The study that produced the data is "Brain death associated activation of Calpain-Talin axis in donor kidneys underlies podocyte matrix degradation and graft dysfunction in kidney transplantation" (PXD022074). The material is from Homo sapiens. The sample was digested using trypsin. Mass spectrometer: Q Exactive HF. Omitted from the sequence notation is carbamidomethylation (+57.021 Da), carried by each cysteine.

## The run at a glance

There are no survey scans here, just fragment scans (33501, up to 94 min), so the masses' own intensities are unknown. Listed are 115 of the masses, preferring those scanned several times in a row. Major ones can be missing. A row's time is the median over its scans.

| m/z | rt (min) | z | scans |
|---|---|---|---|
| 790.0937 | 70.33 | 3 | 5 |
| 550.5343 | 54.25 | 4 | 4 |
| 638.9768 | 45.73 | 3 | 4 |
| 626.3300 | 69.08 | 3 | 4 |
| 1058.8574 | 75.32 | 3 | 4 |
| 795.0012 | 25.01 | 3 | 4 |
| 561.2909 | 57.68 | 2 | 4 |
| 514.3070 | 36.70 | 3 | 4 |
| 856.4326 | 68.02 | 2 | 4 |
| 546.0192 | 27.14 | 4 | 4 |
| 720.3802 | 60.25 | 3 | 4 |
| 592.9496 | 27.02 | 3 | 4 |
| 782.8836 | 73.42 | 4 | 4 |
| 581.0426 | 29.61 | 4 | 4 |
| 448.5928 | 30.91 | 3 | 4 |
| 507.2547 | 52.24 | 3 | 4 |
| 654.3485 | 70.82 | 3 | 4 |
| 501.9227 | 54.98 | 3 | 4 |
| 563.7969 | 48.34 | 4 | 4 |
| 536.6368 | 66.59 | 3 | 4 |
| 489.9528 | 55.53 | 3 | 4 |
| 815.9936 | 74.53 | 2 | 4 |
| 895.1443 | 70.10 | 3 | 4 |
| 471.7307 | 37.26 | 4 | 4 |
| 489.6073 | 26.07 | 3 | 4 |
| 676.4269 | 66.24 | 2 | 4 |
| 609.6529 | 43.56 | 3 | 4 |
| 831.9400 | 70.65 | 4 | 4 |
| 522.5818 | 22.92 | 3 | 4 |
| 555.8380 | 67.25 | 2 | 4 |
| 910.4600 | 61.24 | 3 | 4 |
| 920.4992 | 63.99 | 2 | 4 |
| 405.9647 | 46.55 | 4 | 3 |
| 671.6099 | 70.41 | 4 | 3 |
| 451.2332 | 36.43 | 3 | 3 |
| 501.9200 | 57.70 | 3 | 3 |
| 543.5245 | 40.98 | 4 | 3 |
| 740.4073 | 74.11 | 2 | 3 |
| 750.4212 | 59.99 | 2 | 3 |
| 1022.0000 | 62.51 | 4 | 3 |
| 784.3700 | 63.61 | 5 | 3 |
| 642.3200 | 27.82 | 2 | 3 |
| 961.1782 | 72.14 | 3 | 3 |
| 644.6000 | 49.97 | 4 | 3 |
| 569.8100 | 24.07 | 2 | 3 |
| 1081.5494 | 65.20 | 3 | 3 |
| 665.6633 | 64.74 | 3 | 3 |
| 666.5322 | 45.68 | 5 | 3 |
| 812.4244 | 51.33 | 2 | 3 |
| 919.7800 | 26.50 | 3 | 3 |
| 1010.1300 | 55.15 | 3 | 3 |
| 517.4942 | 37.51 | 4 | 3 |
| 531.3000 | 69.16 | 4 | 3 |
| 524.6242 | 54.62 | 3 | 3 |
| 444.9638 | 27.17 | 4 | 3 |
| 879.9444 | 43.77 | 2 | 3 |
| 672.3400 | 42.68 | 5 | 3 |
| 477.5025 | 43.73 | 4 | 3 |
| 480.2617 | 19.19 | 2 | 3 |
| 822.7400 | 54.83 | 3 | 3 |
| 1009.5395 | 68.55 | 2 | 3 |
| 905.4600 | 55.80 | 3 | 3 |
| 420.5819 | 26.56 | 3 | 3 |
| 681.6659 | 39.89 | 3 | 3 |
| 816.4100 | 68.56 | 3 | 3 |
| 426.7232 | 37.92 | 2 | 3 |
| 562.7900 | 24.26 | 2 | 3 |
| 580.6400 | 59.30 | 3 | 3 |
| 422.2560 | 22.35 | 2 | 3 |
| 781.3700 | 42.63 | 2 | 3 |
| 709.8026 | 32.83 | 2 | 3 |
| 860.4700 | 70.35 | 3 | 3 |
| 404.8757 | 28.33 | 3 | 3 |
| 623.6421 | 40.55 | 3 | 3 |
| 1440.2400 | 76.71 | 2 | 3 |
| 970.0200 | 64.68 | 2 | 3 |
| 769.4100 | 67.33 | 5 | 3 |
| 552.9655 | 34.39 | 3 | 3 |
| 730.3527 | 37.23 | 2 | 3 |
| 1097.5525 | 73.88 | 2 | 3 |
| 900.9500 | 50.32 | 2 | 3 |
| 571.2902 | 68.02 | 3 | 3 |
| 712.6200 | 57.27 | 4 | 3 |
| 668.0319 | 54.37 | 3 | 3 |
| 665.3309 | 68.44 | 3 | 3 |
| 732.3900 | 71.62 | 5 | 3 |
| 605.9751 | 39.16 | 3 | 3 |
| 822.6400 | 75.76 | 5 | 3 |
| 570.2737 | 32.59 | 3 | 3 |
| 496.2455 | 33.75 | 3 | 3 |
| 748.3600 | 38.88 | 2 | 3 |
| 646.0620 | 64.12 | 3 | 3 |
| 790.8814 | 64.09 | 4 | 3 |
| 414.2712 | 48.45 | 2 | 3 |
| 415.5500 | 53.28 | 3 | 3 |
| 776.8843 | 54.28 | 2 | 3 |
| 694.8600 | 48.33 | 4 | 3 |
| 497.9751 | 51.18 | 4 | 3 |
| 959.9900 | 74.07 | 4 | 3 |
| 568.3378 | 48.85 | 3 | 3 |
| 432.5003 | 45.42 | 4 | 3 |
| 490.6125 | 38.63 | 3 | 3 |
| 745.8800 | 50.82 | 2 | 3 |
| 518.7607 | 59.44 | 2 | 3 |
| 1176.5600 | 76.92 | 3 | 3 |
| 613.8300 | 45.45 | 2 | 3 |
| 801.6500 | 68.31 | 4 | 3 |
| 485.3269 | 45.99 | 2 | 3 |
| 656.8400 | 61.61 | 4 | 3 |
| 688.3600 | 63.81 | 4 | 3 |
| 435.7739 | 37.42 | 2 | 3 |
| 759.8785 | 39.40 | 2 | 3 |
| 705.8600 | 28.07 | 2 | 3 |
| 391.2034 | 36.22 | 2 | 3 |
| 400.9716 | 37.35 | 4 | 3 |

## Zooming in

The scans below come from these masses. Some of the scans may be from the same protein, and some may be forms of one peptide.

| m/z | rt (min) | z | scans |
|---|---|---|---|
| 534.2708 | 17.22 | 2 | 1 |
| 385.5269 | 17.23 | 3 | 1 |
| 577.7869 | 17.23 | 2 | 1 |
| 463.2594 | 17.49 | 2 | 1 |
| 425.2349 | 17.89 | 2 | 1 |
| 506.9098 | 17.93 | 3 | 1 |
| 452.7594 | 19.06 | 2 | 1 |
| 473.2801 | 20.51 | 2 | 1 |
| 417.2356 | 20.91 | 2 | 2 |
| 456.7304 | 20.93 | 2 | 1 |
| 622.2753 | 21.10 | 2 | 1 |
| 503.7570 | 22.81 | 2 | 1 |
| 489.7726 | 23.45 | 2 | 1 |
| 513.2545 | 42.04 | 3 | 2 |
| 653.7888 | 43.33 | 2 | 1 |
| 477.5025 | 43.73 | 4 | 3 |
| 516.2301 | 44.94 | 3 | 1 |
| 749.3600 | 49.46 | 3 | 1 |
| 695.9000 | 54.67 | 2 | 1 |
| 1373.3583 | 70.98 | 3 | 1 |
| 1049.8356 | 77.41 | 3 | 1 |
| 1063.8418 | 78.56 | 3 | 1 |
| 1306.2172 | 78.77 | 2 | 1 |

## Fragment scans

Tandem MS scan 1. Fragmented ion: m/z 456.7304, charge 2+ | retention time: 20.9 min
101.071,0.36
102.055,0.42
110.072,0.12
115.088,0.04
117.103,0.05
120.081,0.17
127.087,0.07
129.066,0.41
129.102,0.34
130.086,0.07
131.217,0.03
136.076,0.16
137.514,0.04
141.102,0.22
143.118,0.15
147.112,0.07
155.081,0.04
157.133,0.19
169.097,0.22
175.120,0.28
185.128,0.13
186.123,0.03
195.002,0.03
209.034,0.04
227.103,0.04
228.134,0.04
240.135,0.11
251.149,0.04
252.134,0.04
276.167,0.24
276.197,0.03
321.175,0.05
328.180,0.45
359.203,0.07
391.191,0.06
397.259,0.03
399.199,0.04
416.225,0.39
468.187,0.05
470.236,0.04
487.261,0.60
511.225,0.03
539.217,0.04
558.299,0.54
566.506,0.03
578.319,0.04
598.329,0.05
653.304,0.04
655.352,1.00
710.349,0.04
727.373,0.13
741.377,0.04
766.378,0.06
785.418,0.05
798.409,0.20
What it could be: {"GAEPAAGPSR": 0.99}
From: Rab11 family-interacting protein 5 (RAB11FIP5, Q9BXF6)
Ions assigned:
| m/z | ion |
|---|---|
| 175.120 | y1 |
| 359.203 | y3 |
| 416.225 | y4 |
| 487.261 | y5 |
| 558.299 | y6 |
| 655.352 | y7 |
| 328.180 | y7++ |
| 129.066 | b2 |
| 399.199 | y4-NH3 |
| 470.236 | y5-NH3 |
| 766.378 | y8-H2O |
| 101.071 | a2 |
| 127.087 | internal GP-CO |
| 141.102 | internal PA-CO |
| 155.081 | internal GP |
| 169.097 | internal PA |
| 227.103 | internal EP |
| 240.135 | internal PAA |
| 102.055 | imm(E) |

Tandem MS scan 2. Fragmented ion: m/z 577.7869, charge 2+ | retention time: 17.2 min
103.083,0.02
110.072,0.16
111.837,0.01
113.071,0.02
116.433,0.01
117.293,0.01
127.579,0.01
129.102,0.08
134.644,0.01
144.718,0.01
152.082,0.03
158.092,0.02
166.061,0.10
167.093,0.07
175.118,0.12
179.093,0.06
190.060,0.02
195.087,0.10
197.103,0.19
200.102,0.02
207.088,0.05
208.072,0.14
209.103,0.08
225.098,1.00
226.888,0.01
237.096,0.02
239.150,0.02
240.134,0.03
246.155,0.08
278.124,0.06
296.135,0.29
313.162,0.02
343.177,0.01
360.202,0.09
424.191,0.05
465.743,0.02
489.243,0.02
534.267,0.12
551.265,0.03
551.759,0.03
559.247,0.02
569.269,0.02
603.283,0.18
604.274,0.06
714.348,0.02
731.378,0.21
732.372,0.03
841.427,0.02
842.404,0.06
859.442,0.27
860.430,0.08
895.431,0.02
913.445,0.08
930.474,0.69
What it could be: {"SHAQKNENAR": 0.99}
From: Myosin-9 (MYH9, P35579)
Ions assigned:
| m/z | ion |
|---|---|
| 175.118 | y1 |
| 246.155 | y2 |
| 360.202 | y3 |
| 489.243 | y4 |
| 603.283 | y5 |
| 731.378 | y6 |
| 859.442 | y7 |
| 930.474 | y8 |
| 465.743 | y8++ |
| 534.267 | y9++ |
| 225.098 | b2 |
| 296.135 | b3 |
| 424.191 | b4 |
| 158.092 | y1-NH3 |
| 343.177 | y3-NH3 |
| 714.348 | y6-NH3 |
| 841.427 | y7-H2O |
| 842.404 | y7-NH3 |
| 913.445 | y8-NH3 |
| 207.088 | b2-H2O |
| 278.124 | b3-H2O |
| 197.103 | a2 |
| 569.269 | precursor-NH3++ |
| 200.102 | internal AQ |
| 209.103 | internal HA |
| 110.072 | imm(H) |

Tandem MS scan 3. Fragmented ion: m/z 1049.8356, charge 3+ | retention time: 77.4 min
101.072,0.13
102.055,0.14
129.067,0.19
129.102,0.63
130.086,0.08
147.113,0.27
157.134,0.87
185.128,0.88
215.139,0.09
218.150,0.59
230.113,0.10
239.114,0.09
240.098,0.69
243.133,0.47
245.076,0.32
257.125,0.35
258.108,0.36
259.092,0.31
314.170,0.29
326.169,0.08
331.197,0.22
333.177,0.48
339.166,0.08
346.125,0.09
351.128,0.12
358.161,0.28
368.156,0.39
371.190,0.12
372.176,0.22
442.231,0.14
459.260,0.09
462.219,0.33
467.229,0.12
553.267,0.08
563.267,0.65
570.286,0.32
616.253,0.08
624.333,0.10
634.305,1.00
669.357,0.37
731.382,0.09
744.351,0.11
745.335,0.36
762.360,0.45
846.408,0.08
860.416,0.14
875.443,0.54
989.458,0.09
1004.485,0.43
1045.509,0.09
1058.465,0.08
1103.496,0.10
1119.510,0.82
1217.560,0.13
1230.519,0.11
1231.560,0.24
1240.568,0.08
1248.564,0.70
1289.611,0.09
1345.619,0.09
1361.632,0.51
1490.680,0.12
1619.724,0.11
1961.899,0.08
What it could be: {"ALEQQVEEMKTQLEELEDELQATEDAK": 0.99}
From: Myosin-9 (MYH9, P35579)
Ions assigned:
| m/z | ion |
|---|---|
| 147.113 | y1 |
| 218.150 | y2 |
| 333.177 | y3 |
| 462.219 | y4 |
| 563.267 | y5 |
| 634.305 | y6 |
| 762.360 | y7 |
| 875.443 | y8 |
| 1004.485 | y9 |
| 1119.510 | y10 |
| 1248.564 | y11 |
| 1361.632 | y12 |
| 1490.680 | y13 |
| 1619.724 | y14 |
| 1961.899 | y17 |
| 1045.509 | y18++ |
| 1289.611 | y22++ |
| 185.128 | b2 |
| 314.170 | b3 |
| 442.231 | b4 |
| 570.286 | b5 |
| 669.357 | b6 |
| 1058.465 | b9 |
| 129.102 | y1-H2O |
| 130.086 | y1-NH3 |
| 744.351 | y7-H2O |
| 745.335 | y7-NH3 |
| 1231.560 | y21-NH3++ |
| 553.267 | b5-NH3 |
| 157.134 | a2 |
| 215.139 | internal LE-CO |
| 230.113 | internal TQ |
| 240.098 | internal EQ-H2O |
| 243.133 | internal LE |
| 245.076 | internal ED |
| 257.125 | internal QQ |
| 258.108 | internal EQ |
| 259.092 | internal EE |
| 346.125 | internal TED |
| 358.161 | internal VEE |
| 371.190 | internal LEQ |
| 372.176 | internal LEE |
| 101.072 | imm(Q) |
| 102.055 | imm(E) |

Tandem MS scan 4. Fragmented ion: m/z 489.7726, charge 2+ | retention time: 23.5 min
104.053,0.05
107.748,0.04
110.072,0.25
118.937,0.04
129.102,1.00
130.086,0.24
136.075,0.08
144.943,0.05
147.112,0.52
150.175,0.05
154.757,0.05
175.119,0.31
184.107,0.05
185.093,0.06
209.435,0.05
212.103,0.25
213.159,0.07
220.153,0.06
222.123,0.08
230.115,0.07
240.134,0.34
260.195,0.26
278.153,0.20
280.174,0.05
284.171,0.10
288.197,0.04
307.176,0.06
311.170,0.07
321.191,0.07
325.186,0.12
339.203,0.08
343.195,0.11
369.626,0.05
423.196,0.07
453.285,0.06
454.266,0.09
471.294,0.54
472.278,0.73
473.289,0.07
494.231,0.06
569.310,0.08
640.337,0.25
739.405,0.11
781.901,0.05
What it could be: {"[-17.0265]-QKVAGDLHK": 0.99}
From: Kinectin (KTN1, Q86UP2)
Ions assigned:
| m/z | ion |
|---|---|
| 147.112 | y1 |
| 284.171 | y2 |
| 569.310 | y5 |
| 640.337 | y6 |
| 739.405 | y7 |
| 240.134 | b2 |
| 339.203 | b3 |
| 129.102 | y1-H2O |
| 130.086 | y1-NH3 |
| 222.123 | b2-H2O |
| 321.191 | b3-H2O |
| 423.196 | internal GDLH |
| 110.072 | imm(H) |

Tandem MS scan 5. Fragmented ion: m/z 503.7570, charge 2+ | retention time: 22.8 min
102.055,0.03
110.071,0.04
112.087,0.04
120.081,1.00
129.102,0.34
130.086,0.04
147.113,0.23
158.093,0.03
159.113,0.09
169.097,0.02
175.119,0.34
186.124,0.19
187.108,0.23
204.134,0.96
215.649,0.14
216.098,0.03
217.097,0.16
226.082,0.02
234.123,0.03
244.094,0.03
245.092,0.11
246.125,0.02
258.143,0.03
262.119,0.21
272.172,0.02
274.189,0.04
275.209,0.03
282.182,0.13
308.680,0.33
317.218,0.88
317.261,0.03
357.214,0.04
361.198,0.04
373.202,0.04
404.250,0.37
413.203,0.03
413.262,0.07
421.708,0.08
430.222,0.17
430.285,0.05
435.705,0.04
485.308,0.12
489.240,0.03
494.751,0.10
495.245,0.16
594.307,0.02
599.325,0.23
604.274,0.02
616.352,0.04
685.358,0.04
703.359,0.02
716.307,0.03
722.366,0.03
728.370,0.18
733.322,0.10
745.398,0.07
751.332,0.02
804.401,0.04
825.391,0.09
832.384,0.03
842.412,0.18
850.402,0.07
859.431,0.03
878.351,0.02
What it could be: {"FNEGERVR": 0.99}
From: Myosin-9 (MYH9, P35579)
Ions assigned:
| m/z | ion |
|---|---|
| 175.119 | y1 |
| 274.189 | y2 |
| 430.285 | y3 |
| 616.352 | y5 |
| 308.680 | y5++ |
| 745.398 | y6 |
| 373.202 | y6++ |
| 859.431 | y7 |
| 430.222 | y7++ |
| 262.119 | b2 |
| 733.322 | b6 |
| 832.384 | b7 |
| 158.093 | y1-NH3 |
| 413.262 | y3-NH3 |
| 599.325 | y5-NH3 |
| 728.370 | y6-NH3 |
| 842.412 | y7-NH3 |
| 421.708 | y7-NH3++ |
| 245.092 | b2-NH3 |
| 716.307 | b6-NH3 |
| 234.123 | a2 |
| 804.401 | a7 |
| 494.751 | precursor-H2O++ |
| 495.245 | precursor-NH3++ |
| 216.098 | internal NE-CO |
| 226.082 | internal NE-H2O |
| 244.094 | internal NE |
| 102.055 | imm(E) |
| 112.087 | imm(R-NH3) |
| 120.081 | imm(F) |

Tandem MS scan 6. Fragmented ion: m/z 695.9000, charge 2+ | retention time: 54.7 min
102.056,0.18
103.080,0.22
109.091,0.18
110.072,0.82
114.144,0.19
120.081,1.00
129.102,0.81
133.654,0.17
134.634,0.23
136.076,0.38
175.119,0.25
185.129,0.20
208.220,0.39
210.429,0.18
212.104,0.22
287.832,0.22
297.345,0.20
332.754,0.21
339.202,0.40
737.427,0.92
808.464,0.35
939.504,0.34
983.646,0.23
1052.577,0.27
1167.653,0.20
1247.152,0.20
What it could be: {"LPQLMAPTPPGLR": 0.90}
From: Dedicator of cytokinesis protein 6 (DOCK6, Q96HP0)
Ions assigned:
| m/z | ion |
|---|---|
| 175.119 | y1 |
| 737.427 | y7 |
| 808.464 | y8 |
| 939.504 | y9 |
| 339.202 | b3 |

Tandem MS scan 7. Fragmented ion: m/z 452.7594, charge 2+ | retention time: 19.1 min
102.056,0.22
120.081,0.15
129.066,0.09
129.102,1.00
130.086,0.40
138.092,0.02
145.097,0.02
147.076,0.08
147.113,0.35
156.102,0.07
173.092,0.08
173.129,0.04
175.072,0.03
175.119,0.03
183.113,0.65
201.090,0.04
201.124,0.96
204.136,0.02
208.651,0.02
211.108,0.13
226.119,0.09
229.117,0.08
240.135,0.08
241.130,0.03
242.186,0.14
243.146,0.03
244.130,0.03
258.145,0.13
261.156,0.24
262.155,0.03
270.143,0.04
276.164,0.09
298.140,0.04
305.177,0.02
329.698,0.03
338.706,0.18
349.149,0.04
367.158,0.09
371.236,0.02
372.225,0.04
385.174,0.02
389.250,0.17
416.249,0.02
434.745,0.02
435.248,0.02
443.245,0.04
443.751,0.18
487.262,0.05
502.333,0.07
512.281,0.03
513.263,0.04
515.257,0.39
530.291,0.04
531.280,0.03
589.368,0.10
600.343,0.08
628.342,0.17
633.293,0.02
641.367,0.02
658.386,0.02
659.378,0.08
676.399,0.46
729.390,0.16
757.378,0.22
What it could be: {"EVSSLKNK": 0.99}
From: Myosin-9 (MYH9, P35579)
Ions assigned:
| m/z | ion |
|---|---|
| 147.113 | y1 |
| 261.156 | y2 |
| 389.250 | y3 |
| 502.333 | y4 |
| 589.368 | y5 |
| 676.399 | y6 |
| 338.706 | y6++ |
| 229.117 | b2 |
| 129.102 | y1-H2O |
| 130.086 | y1-NH3 |
| 243.146 | y2-H2O |
| 244.130 | y2-NH3 |
| 372.225 | y3-NH3 |
| 658.386 | y6-H2O |
| 659.378 | y6-NH3 |
| 329.698 | y6-H2O++ |
| 211.108 | b2-H2O |
| 298.140 | b3-H2O |
| 385.174 | b4-H2O |
| 102.056 | a1 |
| 201.124 | a2 |
| 443.751 | precursor-H2O++ |
| 147.076 | internal SS-CO |
| 175.072 | internal SS |
| 242.186 | internal LK |
| 416.249 | internal SSLK |

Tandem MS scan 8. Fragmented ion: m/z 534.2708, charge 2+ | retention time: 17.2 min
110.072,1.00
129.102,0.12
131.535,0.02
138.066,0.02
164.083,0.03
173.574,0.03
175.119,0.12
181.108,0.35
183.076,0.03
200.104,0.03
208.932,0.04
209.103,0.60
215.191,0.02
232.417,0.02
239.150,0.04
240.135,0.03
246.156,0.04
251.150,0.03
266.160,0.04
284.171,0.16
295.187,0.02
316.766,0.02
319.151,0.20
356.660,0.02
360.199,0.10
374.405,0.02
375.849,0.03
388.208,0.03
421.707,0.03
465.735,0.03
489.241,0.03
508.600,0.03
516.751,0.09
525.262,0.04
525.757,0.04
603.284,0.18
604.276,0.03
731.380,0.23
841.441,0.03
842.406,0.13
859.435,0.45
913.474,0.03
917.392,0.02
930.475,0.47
Against scan 2, the neutral mass is about 87.03 Da lighter. Shared peaks include scan 2's y1, y2, y3, y4, y5, y6, y7 and y8. Shifted by that mass: that scan's b3 to 209.103 (b2 here).
What it could be: {"HAQKNENAR": 0.99}
From: Myosin-9 (MYH9, P35579)
Ions assigned:
| m/z | ion |
|---|---|
| 175.119 | y1 |
| 246.156 | y2 |
| 360.199 | y3 |
| 489.241 | y4 |
| 603.284 | y5 |
| 731.380 | y6 |
| 859.435 | y7 |
| 930.475 | y8 |
| 209.103 | b2 |
| 842.406 | y7-NH3 |
| 421.707 | y7-NH3++ |
| 319.151 | b3-H2O |
| 181.108 | a2 |
| 525.262 | precursor-H2O++ |
| 525.757 | precursor-NH3++ |
| 200.104 | internal AQ |
| 110.072 | imm(H) |

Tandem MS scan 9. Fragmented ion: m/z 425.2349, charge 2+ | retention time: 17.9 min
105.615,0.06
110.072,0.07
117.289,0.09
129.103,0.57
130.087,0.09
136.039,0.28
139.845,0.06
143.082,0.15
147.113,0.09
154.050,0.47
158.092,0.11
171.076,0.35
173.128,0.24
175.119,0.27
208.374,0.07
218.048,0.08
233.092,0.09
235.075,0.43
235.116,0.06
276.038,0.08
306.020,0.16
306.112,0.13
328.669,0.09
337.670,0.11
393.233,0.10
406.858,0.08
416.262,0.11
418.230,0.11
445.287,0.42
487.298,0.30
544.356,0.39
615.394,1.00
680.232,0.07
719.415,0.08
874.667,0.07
What it could be: {"SM[+15.9949]AVAARK": 0.99}
From: Myosin-9 (MYH9, P35579)
Ions assigned:
| m/z | ion |
|---|---|
| 147.113 | y1 |
| 445.287 | y4 |
| 544.356 | y5 |
| 615.394 | y6 |
| 235.075 | b2 |
| 306.112 | b3 |
| 129.103 | y1-H2O |
| 130.087 | y1-NH3 |
| 171.076 | b2-CH4SO |
| 393.233 | precursor-CH4SO++ |

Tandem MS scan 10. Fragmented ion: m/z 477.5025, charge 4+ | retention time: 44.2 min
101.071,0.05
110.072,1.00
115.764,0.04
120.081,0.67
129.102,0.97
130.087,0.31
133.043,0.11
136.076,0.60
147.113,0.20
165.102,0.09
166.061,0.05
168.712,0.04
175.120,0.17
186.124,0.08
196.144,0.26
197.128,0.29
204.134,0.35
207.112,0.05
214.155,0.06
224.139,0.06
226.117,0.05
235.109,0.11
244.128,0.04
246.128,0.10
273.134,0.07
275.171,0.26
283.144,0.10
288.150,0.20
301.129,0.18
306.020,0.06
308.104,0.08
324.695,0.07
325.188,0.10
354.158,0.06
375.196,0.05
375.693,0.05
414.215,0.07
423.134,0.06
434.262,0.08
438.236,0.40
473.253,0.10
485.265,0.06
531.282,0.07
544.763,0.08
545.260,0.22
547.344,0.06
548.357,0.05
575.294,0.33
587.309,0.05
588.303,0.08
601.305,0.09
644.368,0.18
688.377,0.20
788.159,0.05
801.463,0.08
What it could be: {"QLKDKADFCIIHYAGK": 0.99}
From: Myosin-9 (MYH9, P35579) (or a close relative)
Ions assigned:
| m/z | ion |
|---|---|
| 147.113 | y1 |
| 204.134 | y2 |
| 275.171 | y3 |
| 438.236 | y4 |
| 575.294 | y5 |
| 288.150 | y5++ |
| 688.377 | y6 |
| 801.463 | y7 |
| 129.102 | y1-H2O |
| 130.087 | y1-NH3 |
| 186.124 | y2-H2O |
| 224.139 | b2-H2O |
| 544.763 | b9-H2O++ |
| 545.260 | b9-NH3++ |
| 601.305 | b10-H2O++ |
| 101.071 | a1 |
| 214.155 | a2 |
| 207.112 | internal YA-CO |
| 235.109 | internal YA |
| 244.128 | internal KD |
| 273.134 | internal HY-CO |
| 301.129 | internal HY |
| 308.104 | internal FC |
| 414.215 | internal IHY |
| 423.134 | internal DFC |
| 110.072 | imm(H) |
| 120.081 | imm(F) |
| 133.043 | imm(C(cam)) |
| 136.076 | imm(Y) |

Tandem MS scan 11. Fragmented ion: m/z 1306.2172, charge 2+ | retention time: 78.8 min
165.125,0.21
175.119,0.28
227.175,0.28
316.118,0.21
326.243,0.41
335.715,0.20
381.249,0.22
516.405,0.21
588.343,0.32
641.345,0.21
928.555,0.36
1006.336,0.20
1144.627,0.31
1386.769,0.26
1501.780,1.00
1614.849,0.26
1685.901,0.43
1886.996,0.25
What it could be: {"ILVLDEATAAIDLETDNLIQATIR": 0.90}
From: ATP-binding cassette sub-family C member 3 (ABCC3, O15438)
Ions assigned:
| m/z | ion |
|---|---|
| 175.119 | y1 |
| 588.343 | y5 |
| 928.555 | y8 |
| 1144.627 | y10 |
| 1501.780 | y13 |
| 1685.901 | y15 |
| 227.175 | b2 |
| 326.243 | b3 |

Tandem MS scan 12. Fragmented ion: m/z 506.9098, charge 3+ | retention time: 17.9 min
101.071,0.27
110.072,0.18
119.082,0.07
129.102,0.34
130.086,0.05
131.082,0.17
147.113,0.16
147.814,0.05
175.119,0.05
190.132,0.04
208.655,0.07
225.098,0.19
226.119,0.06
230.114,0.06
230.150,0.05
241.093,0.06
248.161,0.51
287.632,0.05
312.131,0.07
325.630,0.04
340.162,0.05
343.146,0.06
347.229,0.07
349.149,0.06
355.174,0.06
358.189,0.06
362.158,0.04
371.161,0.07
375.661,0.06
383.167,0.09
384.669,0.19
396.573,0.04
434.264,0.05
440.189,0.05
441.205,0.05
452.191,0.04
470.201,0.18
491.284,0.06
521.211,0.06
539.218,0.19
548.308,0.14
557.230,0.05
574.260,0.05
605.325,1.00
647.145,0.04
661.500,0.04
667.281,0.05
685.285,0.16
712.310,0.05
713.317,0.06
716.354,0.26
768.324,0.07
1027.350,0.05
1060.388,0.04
What it could be: {"ASSHSSQTQGGGSVTK": 0.99}
From: Prelamin-A/C (LMNA, P02545)
Ions assigned:
| m/z | ion |
|---|---|
| 147.113 | y1 |
| 248.161 | y2 |
| 347.229 | y3 |
| 434.264 | y4 |
| 491.284 | y5 |
| 548.308 | y6 |
| 605.325 | y7 |
| 383.167 | b4 |
| 470.201 | b5 |
| 557.230 | b6 |
| 685.285 | b7 |
| 343.146 | b7++ |
| 129.102 | y1-H2O |
| 130.086 | y1-NH3 |
| 230.150 | y2-H2O |
| 716.354 | y8-NH3 |
| 358.189 | y8-H2O++ |
| 452.191 | b5-H2O |
| 539.218 | b6-H2O |
| 667.281 | b7-H2O |
| 768.324 | b8-H2O |
| 384.669 | b8-H2O++ |
| 131.082 | a2 |
| 355.174 | a4 |
| 225.098 | internal SH |
| 230.114 | internal QT |
| 312.131 | internal SSH |
| 440.189 | internal HSSQ |
| 101.071 | imm(Q) |
| 110.072 | imm(H) |

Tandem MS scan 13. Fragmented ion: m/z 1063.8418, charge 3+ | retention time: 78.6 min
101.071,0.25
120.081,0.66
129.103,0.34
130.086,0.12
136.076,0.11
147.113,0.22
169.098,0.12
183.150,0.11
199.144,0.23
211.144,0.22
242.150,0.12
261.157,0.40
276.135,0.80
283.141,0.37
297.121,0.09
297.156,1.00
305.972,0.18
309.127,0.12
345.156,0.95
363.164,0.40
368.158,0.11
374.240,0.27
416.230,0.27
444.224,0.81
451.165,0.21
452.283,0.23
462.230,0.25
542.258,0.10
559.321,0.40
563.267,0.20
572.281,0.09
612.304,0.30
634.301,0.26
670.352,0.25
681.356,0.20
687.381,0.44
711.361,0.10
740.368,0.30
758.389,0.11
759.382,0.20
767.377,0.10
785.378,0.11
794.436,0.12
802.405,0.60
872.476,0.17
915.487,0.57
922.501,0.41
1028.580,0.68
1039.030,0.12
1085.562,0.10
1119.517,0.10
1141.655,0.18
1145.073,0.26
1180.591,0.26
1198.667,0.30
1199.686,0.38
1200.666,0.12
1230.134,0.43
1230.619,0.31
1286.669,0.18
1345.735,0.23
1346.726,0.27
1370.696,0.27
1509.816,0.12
What it could be: {"[+42.0106]-ALEQQVEEMKTQLEELEDELQATEDAK": 0.35, "anything else": 0.65}
From: Myosin-9 (MYH9, P35579), if the peptide is right
Ions assigned:
| m/z | ion |
|---|---|
| 147.113 | y1 |
| 563.267 | y5 |
| 634.301 | y6 |
| 1119.517 | y10 |
| 612.304 | b5 |
| 711.361 | b6 |
| 129.103 | y1-H2O |
| 130.086 | y1-NH3 |
| 199.144 | a2 |
| 101.071 | imm(Q) |

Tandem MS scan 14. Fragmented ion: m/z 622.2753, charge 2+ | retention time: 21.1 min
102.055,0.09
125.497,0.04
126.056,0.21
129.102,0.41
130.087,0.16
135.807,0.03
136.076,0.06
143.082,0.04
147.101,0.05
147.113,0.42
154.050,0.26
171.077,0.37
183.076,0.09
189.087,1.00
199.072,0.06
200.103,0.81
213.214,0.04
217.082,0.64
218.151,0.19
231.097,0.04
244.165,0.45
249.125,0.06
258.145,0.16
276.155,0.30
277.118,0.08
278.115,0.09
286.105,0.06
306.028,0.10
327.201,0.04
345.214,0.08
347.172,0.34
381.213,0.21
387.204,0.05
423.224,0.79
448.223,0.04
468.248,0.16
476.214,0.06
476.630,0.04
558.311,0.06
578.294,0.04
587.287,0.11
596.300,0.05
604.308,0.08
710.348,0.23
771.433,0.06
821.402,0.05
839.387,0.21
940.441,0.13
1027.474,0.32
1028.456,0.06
What it could be: {"SESTENQSYAK": 0.99}
From: Erbin (ERBIN, Q96RT1)
Ions assigned:
| m/z | ion |
|---|---|
| 147.113 | y1 |
| 218.151 | y2 |
| 381.213 | y3 |
| 468.248 | y4 |
| 596.300 | y5 |
| 710.348 | y6 |
| 839.387 | y7 |
| 940.441 | y8 |
| 1027.474 | y9 |
| 217.082 | b2 |
| 129.102 | y1-H2O |
| 130.087 | y1-NH3 |
| 578.294 | y5-H2O |
| 199.072 | b2-H2O |
| 286.105 | b3-H2O |
| 189.087 | a2 |
| 231.097 | internal TE |
| 102.055 | imm(E) |
| 136.076 | imm(Y) |

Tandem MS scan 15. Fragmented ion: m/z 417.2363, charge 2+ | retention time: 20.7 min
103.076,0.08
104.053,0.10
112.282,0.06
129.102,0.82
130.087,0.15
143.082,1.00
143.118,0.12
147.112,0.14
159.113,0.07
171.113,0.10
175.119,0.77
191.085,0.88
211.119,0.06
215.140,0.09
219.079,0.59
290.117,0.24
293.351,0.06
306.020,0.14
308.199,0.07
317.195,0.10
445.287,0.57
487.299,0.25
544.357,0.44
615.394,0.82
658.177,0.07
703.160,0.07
Compared with scan 9, this peptide measures about 16.00 Da lighter. Recurring here: scan 9's y1, y4, y5 and y6. Moved by the same mass: that scan's b2 to 219.079, b3 to 290.117.
What it could be: {"SMAVAARK": 0.99}
From: Myosin-9 (MYH9, P35579)
Ions assigned:
| m/z | ion |
|---|---|
| 147.112 | y1 |
| 445.287 | y4 |
| 544.357 | y5 |
| 615.394 | y6 |
| 308.199 | y6++ |
| 219.079 | b2 |
| 290.117 | b3 |
| 129.102 | y1-H2O |
| 130.087 | y1-NH3 |
| 191.085 | a2 |
| 143.082 | internal AA |
| 143.118 | internal AV-CO |
| 171.113 | internal AV |
| 104.053 | imm(M) |

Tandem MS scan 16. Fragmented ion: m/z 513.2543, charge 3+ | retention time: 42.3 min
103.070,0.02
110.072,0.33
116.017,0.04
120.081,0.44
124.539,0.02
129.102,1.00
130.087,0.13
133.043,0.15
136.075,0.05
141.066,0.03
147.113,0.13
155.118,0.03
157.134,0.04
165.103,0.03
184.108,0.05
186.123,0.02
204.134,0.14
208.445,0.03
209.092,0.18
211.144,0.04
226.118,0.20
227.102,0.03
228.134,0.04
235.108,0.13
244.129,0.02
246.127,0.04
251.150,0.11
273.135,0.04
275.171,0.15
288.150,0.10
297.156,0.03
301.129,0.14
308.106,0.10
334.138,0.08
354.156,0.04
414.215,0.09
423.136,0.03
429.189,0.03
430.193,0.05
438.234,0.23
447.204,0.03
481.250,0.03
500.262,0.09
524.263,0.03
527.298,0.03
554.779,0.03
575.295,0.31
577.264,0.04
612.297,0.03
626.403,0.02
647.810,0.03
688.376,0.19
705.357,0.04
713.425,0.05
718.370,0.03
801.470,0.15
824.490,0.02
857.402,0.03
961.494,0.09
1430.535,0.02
Against scan 10, this peptide measures about 369.24 Da lighter. Shared peaks include that scan's y1, y2, y3, y4, y5, y5++ and y6.
What it could be: {"DKADFCIIHYAGK": 0.99}
From: Myosin-9 (MYH9, P35579) (or a close relative)
Ions assigned:
| m/z | ion |
|---|---|
| 147.113 | y1 |
| 204.134 | y2 |
| 275.171 | y3 |
| 438.234 | y4 |
| 575.295 | y5 |
| 288.150 | y5++ |
| 688.376 | y6 |
| 961.494 | y8 |
| 481.250 | y8++ |
| 554.779 | y9++ |
| 612.297 | y10++ |
| 647.810 | y11++ |
| 244.129 | b2 |
| 430.193 | b4 |
| 577.264 | b5 |
| 129.102 | y1-H2O |
| 130.087 | y1-NH3 |
| 186.123 | y2-H2O |
| 226.118 | b2-H2O |
| 227.102 | b2-NH3 |
| 297.156 | b3-H2O |
| 235.108 | internal YA |
| 251.150 | internal IH |
| 273.135 | internal HY-CO |
| 301.129 | internal HY |
| 308.106 | internal FC |
| 334.138 | internal ADF |
| 414.215 | internal IHY |
| 423.136 | internal DFC |
| 429.189 | internal HYAG |
| 524.263 | internal CIIH |
| 527.298 | internal IIHY |
| 110.072 | imm(H) |
| 120.081 | imm(F) |
| 133.043 | imm(C(cam)) |
| 136.075 | imm(Y) |

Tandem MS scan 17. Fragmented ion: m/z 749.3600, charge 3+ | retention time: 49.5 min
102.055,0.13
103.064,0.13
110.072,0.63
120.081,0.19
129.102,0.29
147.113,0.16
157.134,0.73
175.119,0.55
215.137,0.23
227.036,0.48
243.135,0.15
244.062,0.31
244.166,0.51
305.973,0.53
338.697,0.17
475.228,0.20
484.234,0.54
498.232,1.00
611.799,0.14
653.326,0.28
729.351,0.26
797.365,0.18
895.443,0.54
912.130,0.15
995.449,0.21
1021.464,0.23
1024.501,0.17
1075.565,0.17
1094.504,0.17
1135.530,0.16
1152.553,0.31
What it could be: {"ELSQRDEHVQELESYIDR": 0.90}
From: Rab11 family-interacting protein 5 (RAB11FIP5, Q9BXF6)
Ions assigned:
| m/z | ion |
|---|---|
| 175.119 | y1 |
| 653.326 | y5 |
| 895.443 | y7 |
| 1024.501 | y8 |
| 1152.553 | y9 |
| 243.135 | b2 |
| 729.351 | b6 |
| 995.449 | b8 |
| 498.232 | b8++ |
| 1094.504 | b9 |
| 611.799 | b10++ |
| 797.365 | b13++ |
| 1135.530 | y9-NH3 |
| 102.055 | a1 |
| 215.137 | a2 |
| 110.072 | imm(H) |

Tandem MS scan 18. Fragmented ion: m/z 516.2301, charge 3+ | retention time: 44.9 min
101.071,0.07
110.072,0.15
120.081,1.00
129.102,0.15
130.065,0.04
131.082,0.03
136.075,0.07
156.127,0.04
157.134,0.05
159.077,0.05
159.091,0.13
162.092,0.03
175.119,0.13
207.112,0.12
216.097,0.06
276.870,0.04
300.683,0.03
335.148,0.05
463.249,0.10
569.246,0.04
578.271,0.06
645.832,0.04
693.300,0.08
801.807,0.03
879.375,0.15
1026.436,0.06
What it could be: {"FSASQFWDDCRK": 0.90}
From: Long-chain fatty acid transport protein 2 (SLC27A2, O14975)
Ions assigned:
| m/z | ion |
|---|---|
| 463.249 | y3 |
| 578.271 | y4 |
| 693.300 | y5 |
| 879.375 | y6 |
| 1026.436 | y7 |
| 129.102 | y1-H2O |
| 569.246 | y8-NH3++ |
| 207.112 | a2 |
| 131.082 | internal SA-CO |
| 159.077 | internal SA |
| 216.097 | internal SQ |
| 101.071 | imm(Q) |
| 120.081 | imm(F) |
| 159.091 | imm(W) |

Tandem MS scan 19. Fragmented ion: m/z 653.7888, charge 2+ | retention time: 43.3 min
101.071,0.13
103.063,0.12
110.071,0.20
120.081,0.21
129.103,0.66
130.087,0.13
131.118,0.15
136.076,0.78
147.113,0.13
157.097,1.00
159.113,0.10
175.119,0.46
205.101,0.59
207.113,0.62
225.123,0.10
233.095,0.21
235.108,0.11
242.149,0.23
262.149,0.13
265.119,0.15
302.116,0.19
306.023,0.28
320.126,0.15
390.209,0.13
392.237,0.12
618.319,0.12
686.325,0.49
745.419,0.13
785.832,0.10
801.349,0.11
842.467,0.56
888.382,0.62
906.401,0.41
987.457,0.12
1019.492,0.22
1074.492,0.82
What it could be: {"TMSVSDFNYSR": 0.99}
From: Erbin (ERBIN, Q96RT1)
Ions assigned:
| m/z | ion |
|---|---|
| 175.119 | y1 |
| 262.149 | y2 |
| 686.325 | y5 |
| 801.349 | y6 |
| 888.382 | y7 |
| 987.457 | y8 |
| 1074.492 | y9 |
| 233.095 | b2 |
| 320.126 | b3 |
| 302.116 | b3-H2O |
| 205.101 | a2 |
| 120.081 | imm(F) |
| 136.076 | imm(Y) |

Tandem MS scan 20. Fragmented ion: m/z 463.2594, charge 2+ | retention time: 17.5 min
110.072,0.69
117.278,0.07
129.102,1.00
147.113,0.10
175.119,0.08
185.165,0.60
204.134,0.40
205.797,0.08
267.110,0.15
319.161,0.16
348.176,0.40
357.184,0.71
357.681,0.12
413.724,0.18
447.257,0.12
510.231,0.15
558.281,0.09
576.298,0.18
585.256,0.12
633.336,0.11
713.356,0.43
What it could be: {"VIHEKDGK": 0.99}
From: Kinectin (KTN1, Q86UP2)
Ions assigned:
| m/z | ion |
|---|---|
| 147.113 | y1 |
| 204.134 | y2 |
| 319.161 | y3 |
| 447.257 | y4 |
| 576.298 | y5 |
| 713.356 | y6 |
| 357.184 | y6++ |
| 413.724 | y7++ |
| 129.102 | y1-H2O |
| 348.176 | y6-H2O++ |
| 185.165 | a2 |
| 267.110 | internal HE |
| 510.231 | internal HEKD |
| 110.072 | imm(H) |

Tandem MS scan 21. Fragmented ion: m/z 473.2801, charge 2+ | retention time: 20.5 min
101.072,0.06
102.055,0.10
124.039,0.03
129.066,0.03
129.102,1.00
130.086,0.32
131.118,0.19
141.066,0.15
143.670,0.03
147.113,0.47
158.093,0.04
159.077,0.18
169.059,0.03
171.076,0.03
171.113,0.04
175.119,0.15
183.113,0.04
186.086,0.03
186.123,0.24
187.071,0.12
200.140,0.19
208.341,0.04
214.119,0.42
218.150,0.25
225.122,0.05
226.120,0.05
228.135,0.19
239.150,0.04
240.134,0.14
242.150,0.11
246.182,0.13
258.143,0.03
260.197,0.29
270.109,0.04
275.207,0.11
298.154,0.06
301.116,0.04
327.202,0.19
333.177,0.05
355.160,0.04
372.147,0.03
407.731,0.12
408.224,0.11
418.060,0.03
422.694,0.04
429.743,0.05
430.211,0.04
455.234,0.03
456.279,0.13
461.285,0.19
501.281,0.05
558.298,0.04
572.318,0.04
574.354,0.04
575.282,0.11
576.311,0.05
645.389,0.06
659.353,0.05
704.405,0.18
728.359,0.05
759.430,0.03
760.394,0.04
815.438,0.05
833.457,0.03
What it could be: {"IQKDWKK": 0.85, "anything else": 0.15}
From: Tyrosine-protein phosphatase non-receptor type 23 (PTPN23, Q9H3S7)
Ions assigned:
| m/z | ion |
|---|---|
| 147.113 | y1 |
| 275.207 | y2 |
| 461.285 | y3 |
| 576.311 | y4 |
| 704.405 | y5 |
| 242.150 | b2 |
| 129.102 | y1-H2O |
| 130.086 | y1-NH3 |
| 558.298 | y4-H2O |
| 815.438 | y6-NH3 |
| 407.731 | y6-H2O++ |
| 408.224 | y6-NH3++ |
| 225.122 | b2-NH3 |
| 101.072 | imm(Q) |
Apparently also in the isolation window: GENALKDAK/2 at m/z 473.25, with b2 187.071, y2 218.150, b3 301.116, y3 333.177, y5 574.354, y6 645.389, b7 728.359, y7 759.430

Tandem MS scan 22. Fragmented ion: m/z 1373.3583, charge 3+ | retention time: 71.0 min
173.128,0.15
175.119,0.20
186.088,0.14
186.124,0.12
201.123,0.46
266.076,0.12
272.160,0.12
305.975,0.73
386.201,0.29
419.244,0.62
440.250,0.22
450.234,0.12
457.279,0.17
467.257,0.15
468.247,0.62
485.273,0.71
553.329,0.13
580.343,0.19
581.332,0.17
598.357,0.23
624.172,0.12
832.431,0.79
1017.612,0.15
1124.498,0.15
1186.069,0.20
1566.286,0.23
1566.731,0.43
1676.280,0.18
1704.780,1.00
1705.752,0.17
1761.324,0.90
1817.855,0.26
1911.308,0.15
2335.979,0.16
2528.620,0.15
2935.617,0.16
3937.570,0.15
What it could be: {"SLANVILGGYGTTSTAGGKPMEISGTHTEINLDNAIDMIR": 0.60, "anything else": 0.40}
From: NAD(P) transhydrogenase, mitochondrial (NNT, Q13423), if the peptide is right
Ions assigned:
| m/z | ion |
|---|---|
| 175.119 | y1 |
| 419.244 | y3 |
| 832.431 | y7 |
| 201.123 | b2 |
| 272.160 | b3 |
| 386.201 | b4 |
| 485.273 | b5 |
| 598.357 | b6 |
| 467.257 | b5-H2O |
| 468.247 | b5-NH3 |
| 580.343 | b6-H2O |
| 581.332 | b6-NH3 |
| 173.128 | a2 |
| 457.279 | a5 |
| 186.088 | internal AN |
| 186.124 | internal GK |

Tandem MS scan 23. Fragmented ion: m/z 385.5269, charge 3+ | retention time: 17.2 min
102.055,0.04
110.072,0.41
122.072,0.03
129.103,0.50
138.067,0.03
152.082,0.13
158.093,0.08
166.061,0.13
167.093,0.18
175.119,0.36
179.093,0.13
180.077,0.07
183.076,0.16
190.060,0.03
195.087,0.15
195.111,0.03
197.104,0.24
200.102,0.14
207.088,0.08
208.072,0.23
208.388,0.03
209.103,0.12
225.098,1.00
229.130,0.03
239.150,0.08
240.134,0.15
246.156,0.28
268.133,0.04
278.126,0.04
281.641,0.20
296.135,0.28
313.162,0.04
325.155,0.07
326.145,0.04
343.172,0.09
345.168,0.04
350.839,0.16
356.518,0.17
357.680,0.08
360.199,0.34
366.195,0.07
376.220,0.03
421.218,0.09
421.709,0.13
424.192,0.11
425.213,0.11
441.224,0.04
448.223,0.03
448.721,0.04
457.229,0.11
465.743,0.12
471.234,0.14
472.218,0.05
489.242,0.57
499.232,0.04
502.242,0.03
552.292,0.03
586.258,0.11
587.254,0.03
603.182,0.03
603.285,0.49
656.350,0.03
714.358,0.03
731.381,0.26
Same neutral mass as scan 2, in a different charge state and at about the same time. Recurring here: that scan's b4, y1, y2, y3, y4, y5, y6 and y8++.
What it could be: {"SHAQKNENAR": 0.99}
From: Myosin-9 (MYH9, P35579)
Ions assigned:
| m/z | ion |
|---|---|
| 175.119 | y1 |
| 246.156 | y2 |
| 360.199 | y3 |
| 489.242 | y4 |
| 603.285 | y5 |
| 731.381 | y6 |
| 366.195 | y6++ |
| 465.743 | y8++ |
| 356.518 | y9+++ |
| 225.098 | b2 |
| 296.135 | b3 |
| 424.192 | b4 |
| 552.292 | b5 |
| 158.093 | y1-NH3 |
| 229.130 | y2-NH3 |
| 343.172 | y3-NH3 |
| 471.234 | y4-H2O |
| 472.218 | y4-NH3 |
| 586.258 | y5-NH3 |
| 714.358 | y6-NH3 |
| 357.680 | y6-NH3++ |
| 421.218 | y7-H2O++ |
| 421.709 | y7-NH3++ |
| 457.229 | y8-NH3++ |
| 207.088 | b2-H2O |
| 278.126 | b3-H2O |
| 268.133 | b5-NH3++ |
| 325.155 | b6-NH3++ |
| 197.104 | a2 |
| 200.102 | internal AQ |
| 209.103 | internal HA |
| 102.055 | imm(E) |
| 110.072 | imm(H) |

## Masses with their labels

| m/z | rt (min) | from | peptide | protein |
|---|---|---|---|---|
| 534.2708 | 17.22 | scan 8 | HAQKNENAR | MYH9 |
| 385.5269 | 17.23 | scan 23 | SHAQKNENAR | MYH9 |
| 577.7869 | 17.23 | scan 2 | SHAQKNENAR | MYH9 |
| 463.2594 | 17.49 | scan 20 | VIHEKDGK | KTN1 |
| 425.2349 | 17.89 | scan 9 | SM[+15.9949]AVAARK | MYH9 |
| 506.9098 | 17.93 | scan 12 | ASSHSSQTQGGGSVTK | LMNA |
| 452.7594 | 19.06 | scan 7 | EVSSLKNK | MYH9 |
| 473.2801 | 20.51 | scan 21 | IQKDWKK | PTPN23 |
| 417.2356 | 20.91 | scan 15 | SMAVAARK | MYH9 |
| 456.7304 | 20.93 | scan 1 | GAEPAAGPSR | RAB11FIP5 |
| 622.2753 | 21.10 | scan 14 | SESTENQSYAK | ERBIN |
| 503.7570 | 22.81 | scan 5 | FNEGERVR | MYH9 |
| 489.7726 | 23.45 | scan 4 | [-17.0265]-QKVAGDLHK | KTN1 |
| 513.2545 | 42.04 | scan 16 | DKADFCIIHYAGK | MYH9 (or a close relative) |
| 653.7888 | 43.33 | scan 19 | TMSVSDFNYSR | ERBIN |
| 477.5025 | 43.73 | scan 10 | QLKDKADFCIIHYAGK | MYH9 (or a close relative) |
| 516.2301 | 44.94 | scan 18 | FSASQFWDDCRK | SLC27A2 |
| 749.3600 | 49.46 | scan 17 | ELSQRDEHVQELESYIDR | RAB11FIP5 |
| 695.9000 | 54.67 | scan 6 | LPQLMAPTPPGLR | DOCK6 |
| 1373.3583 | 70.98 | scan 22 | SLANVILGGYGTTSTAGGKPMEISGTHTEINLDNAIDMIR (uncertain) | NNT, if the peptide is right |
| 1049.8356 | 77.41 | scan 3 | ALEQQVEEMKTQLEELEDELQATEDAK | MYH9 |
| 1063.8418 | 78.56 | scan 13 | [+42.0106]-ALEQQVEEMKTQLEELEDELQATEDAK (only a guess) | MYH9, if the peptide is right |
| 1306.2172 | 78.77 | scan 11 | ILVLDEATAAIDLETDNLIQATIR | ABCC3 |

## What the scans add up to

- Scans 1 and 17: 2 peptides of Rab11 family-interacting protein 5 (RAB11FIP5, Q9BXF6). These scans cover residues 6-15 and 615-632 of its 653 residues.
- Scans 2, 3, 5, 7, 8, 9, 10, 15, 16 and 23: 8 peptides of Myosin-9 (MYH9, P35579). These scans cover residues 561-576, 1261-1268, 1529-1555, 1606-1613, 1771-1780 and 1913-1920 of its 1960 residues. 2 of the peptides could also come from a close relative. Scan 13 may belong here too.
- Scans 4 and 20: 2 peptides of Kinectin (KTN1, Q86UP2). These scans cover residues 802-809 and 1277-1285 of its 1357 residues.
- Scans 14 and 19: 2 peptides of Erbin (ERBIN, Q96RT1). These scans cover residues 1013-1023 and 1156-1166 of its 1412 residues.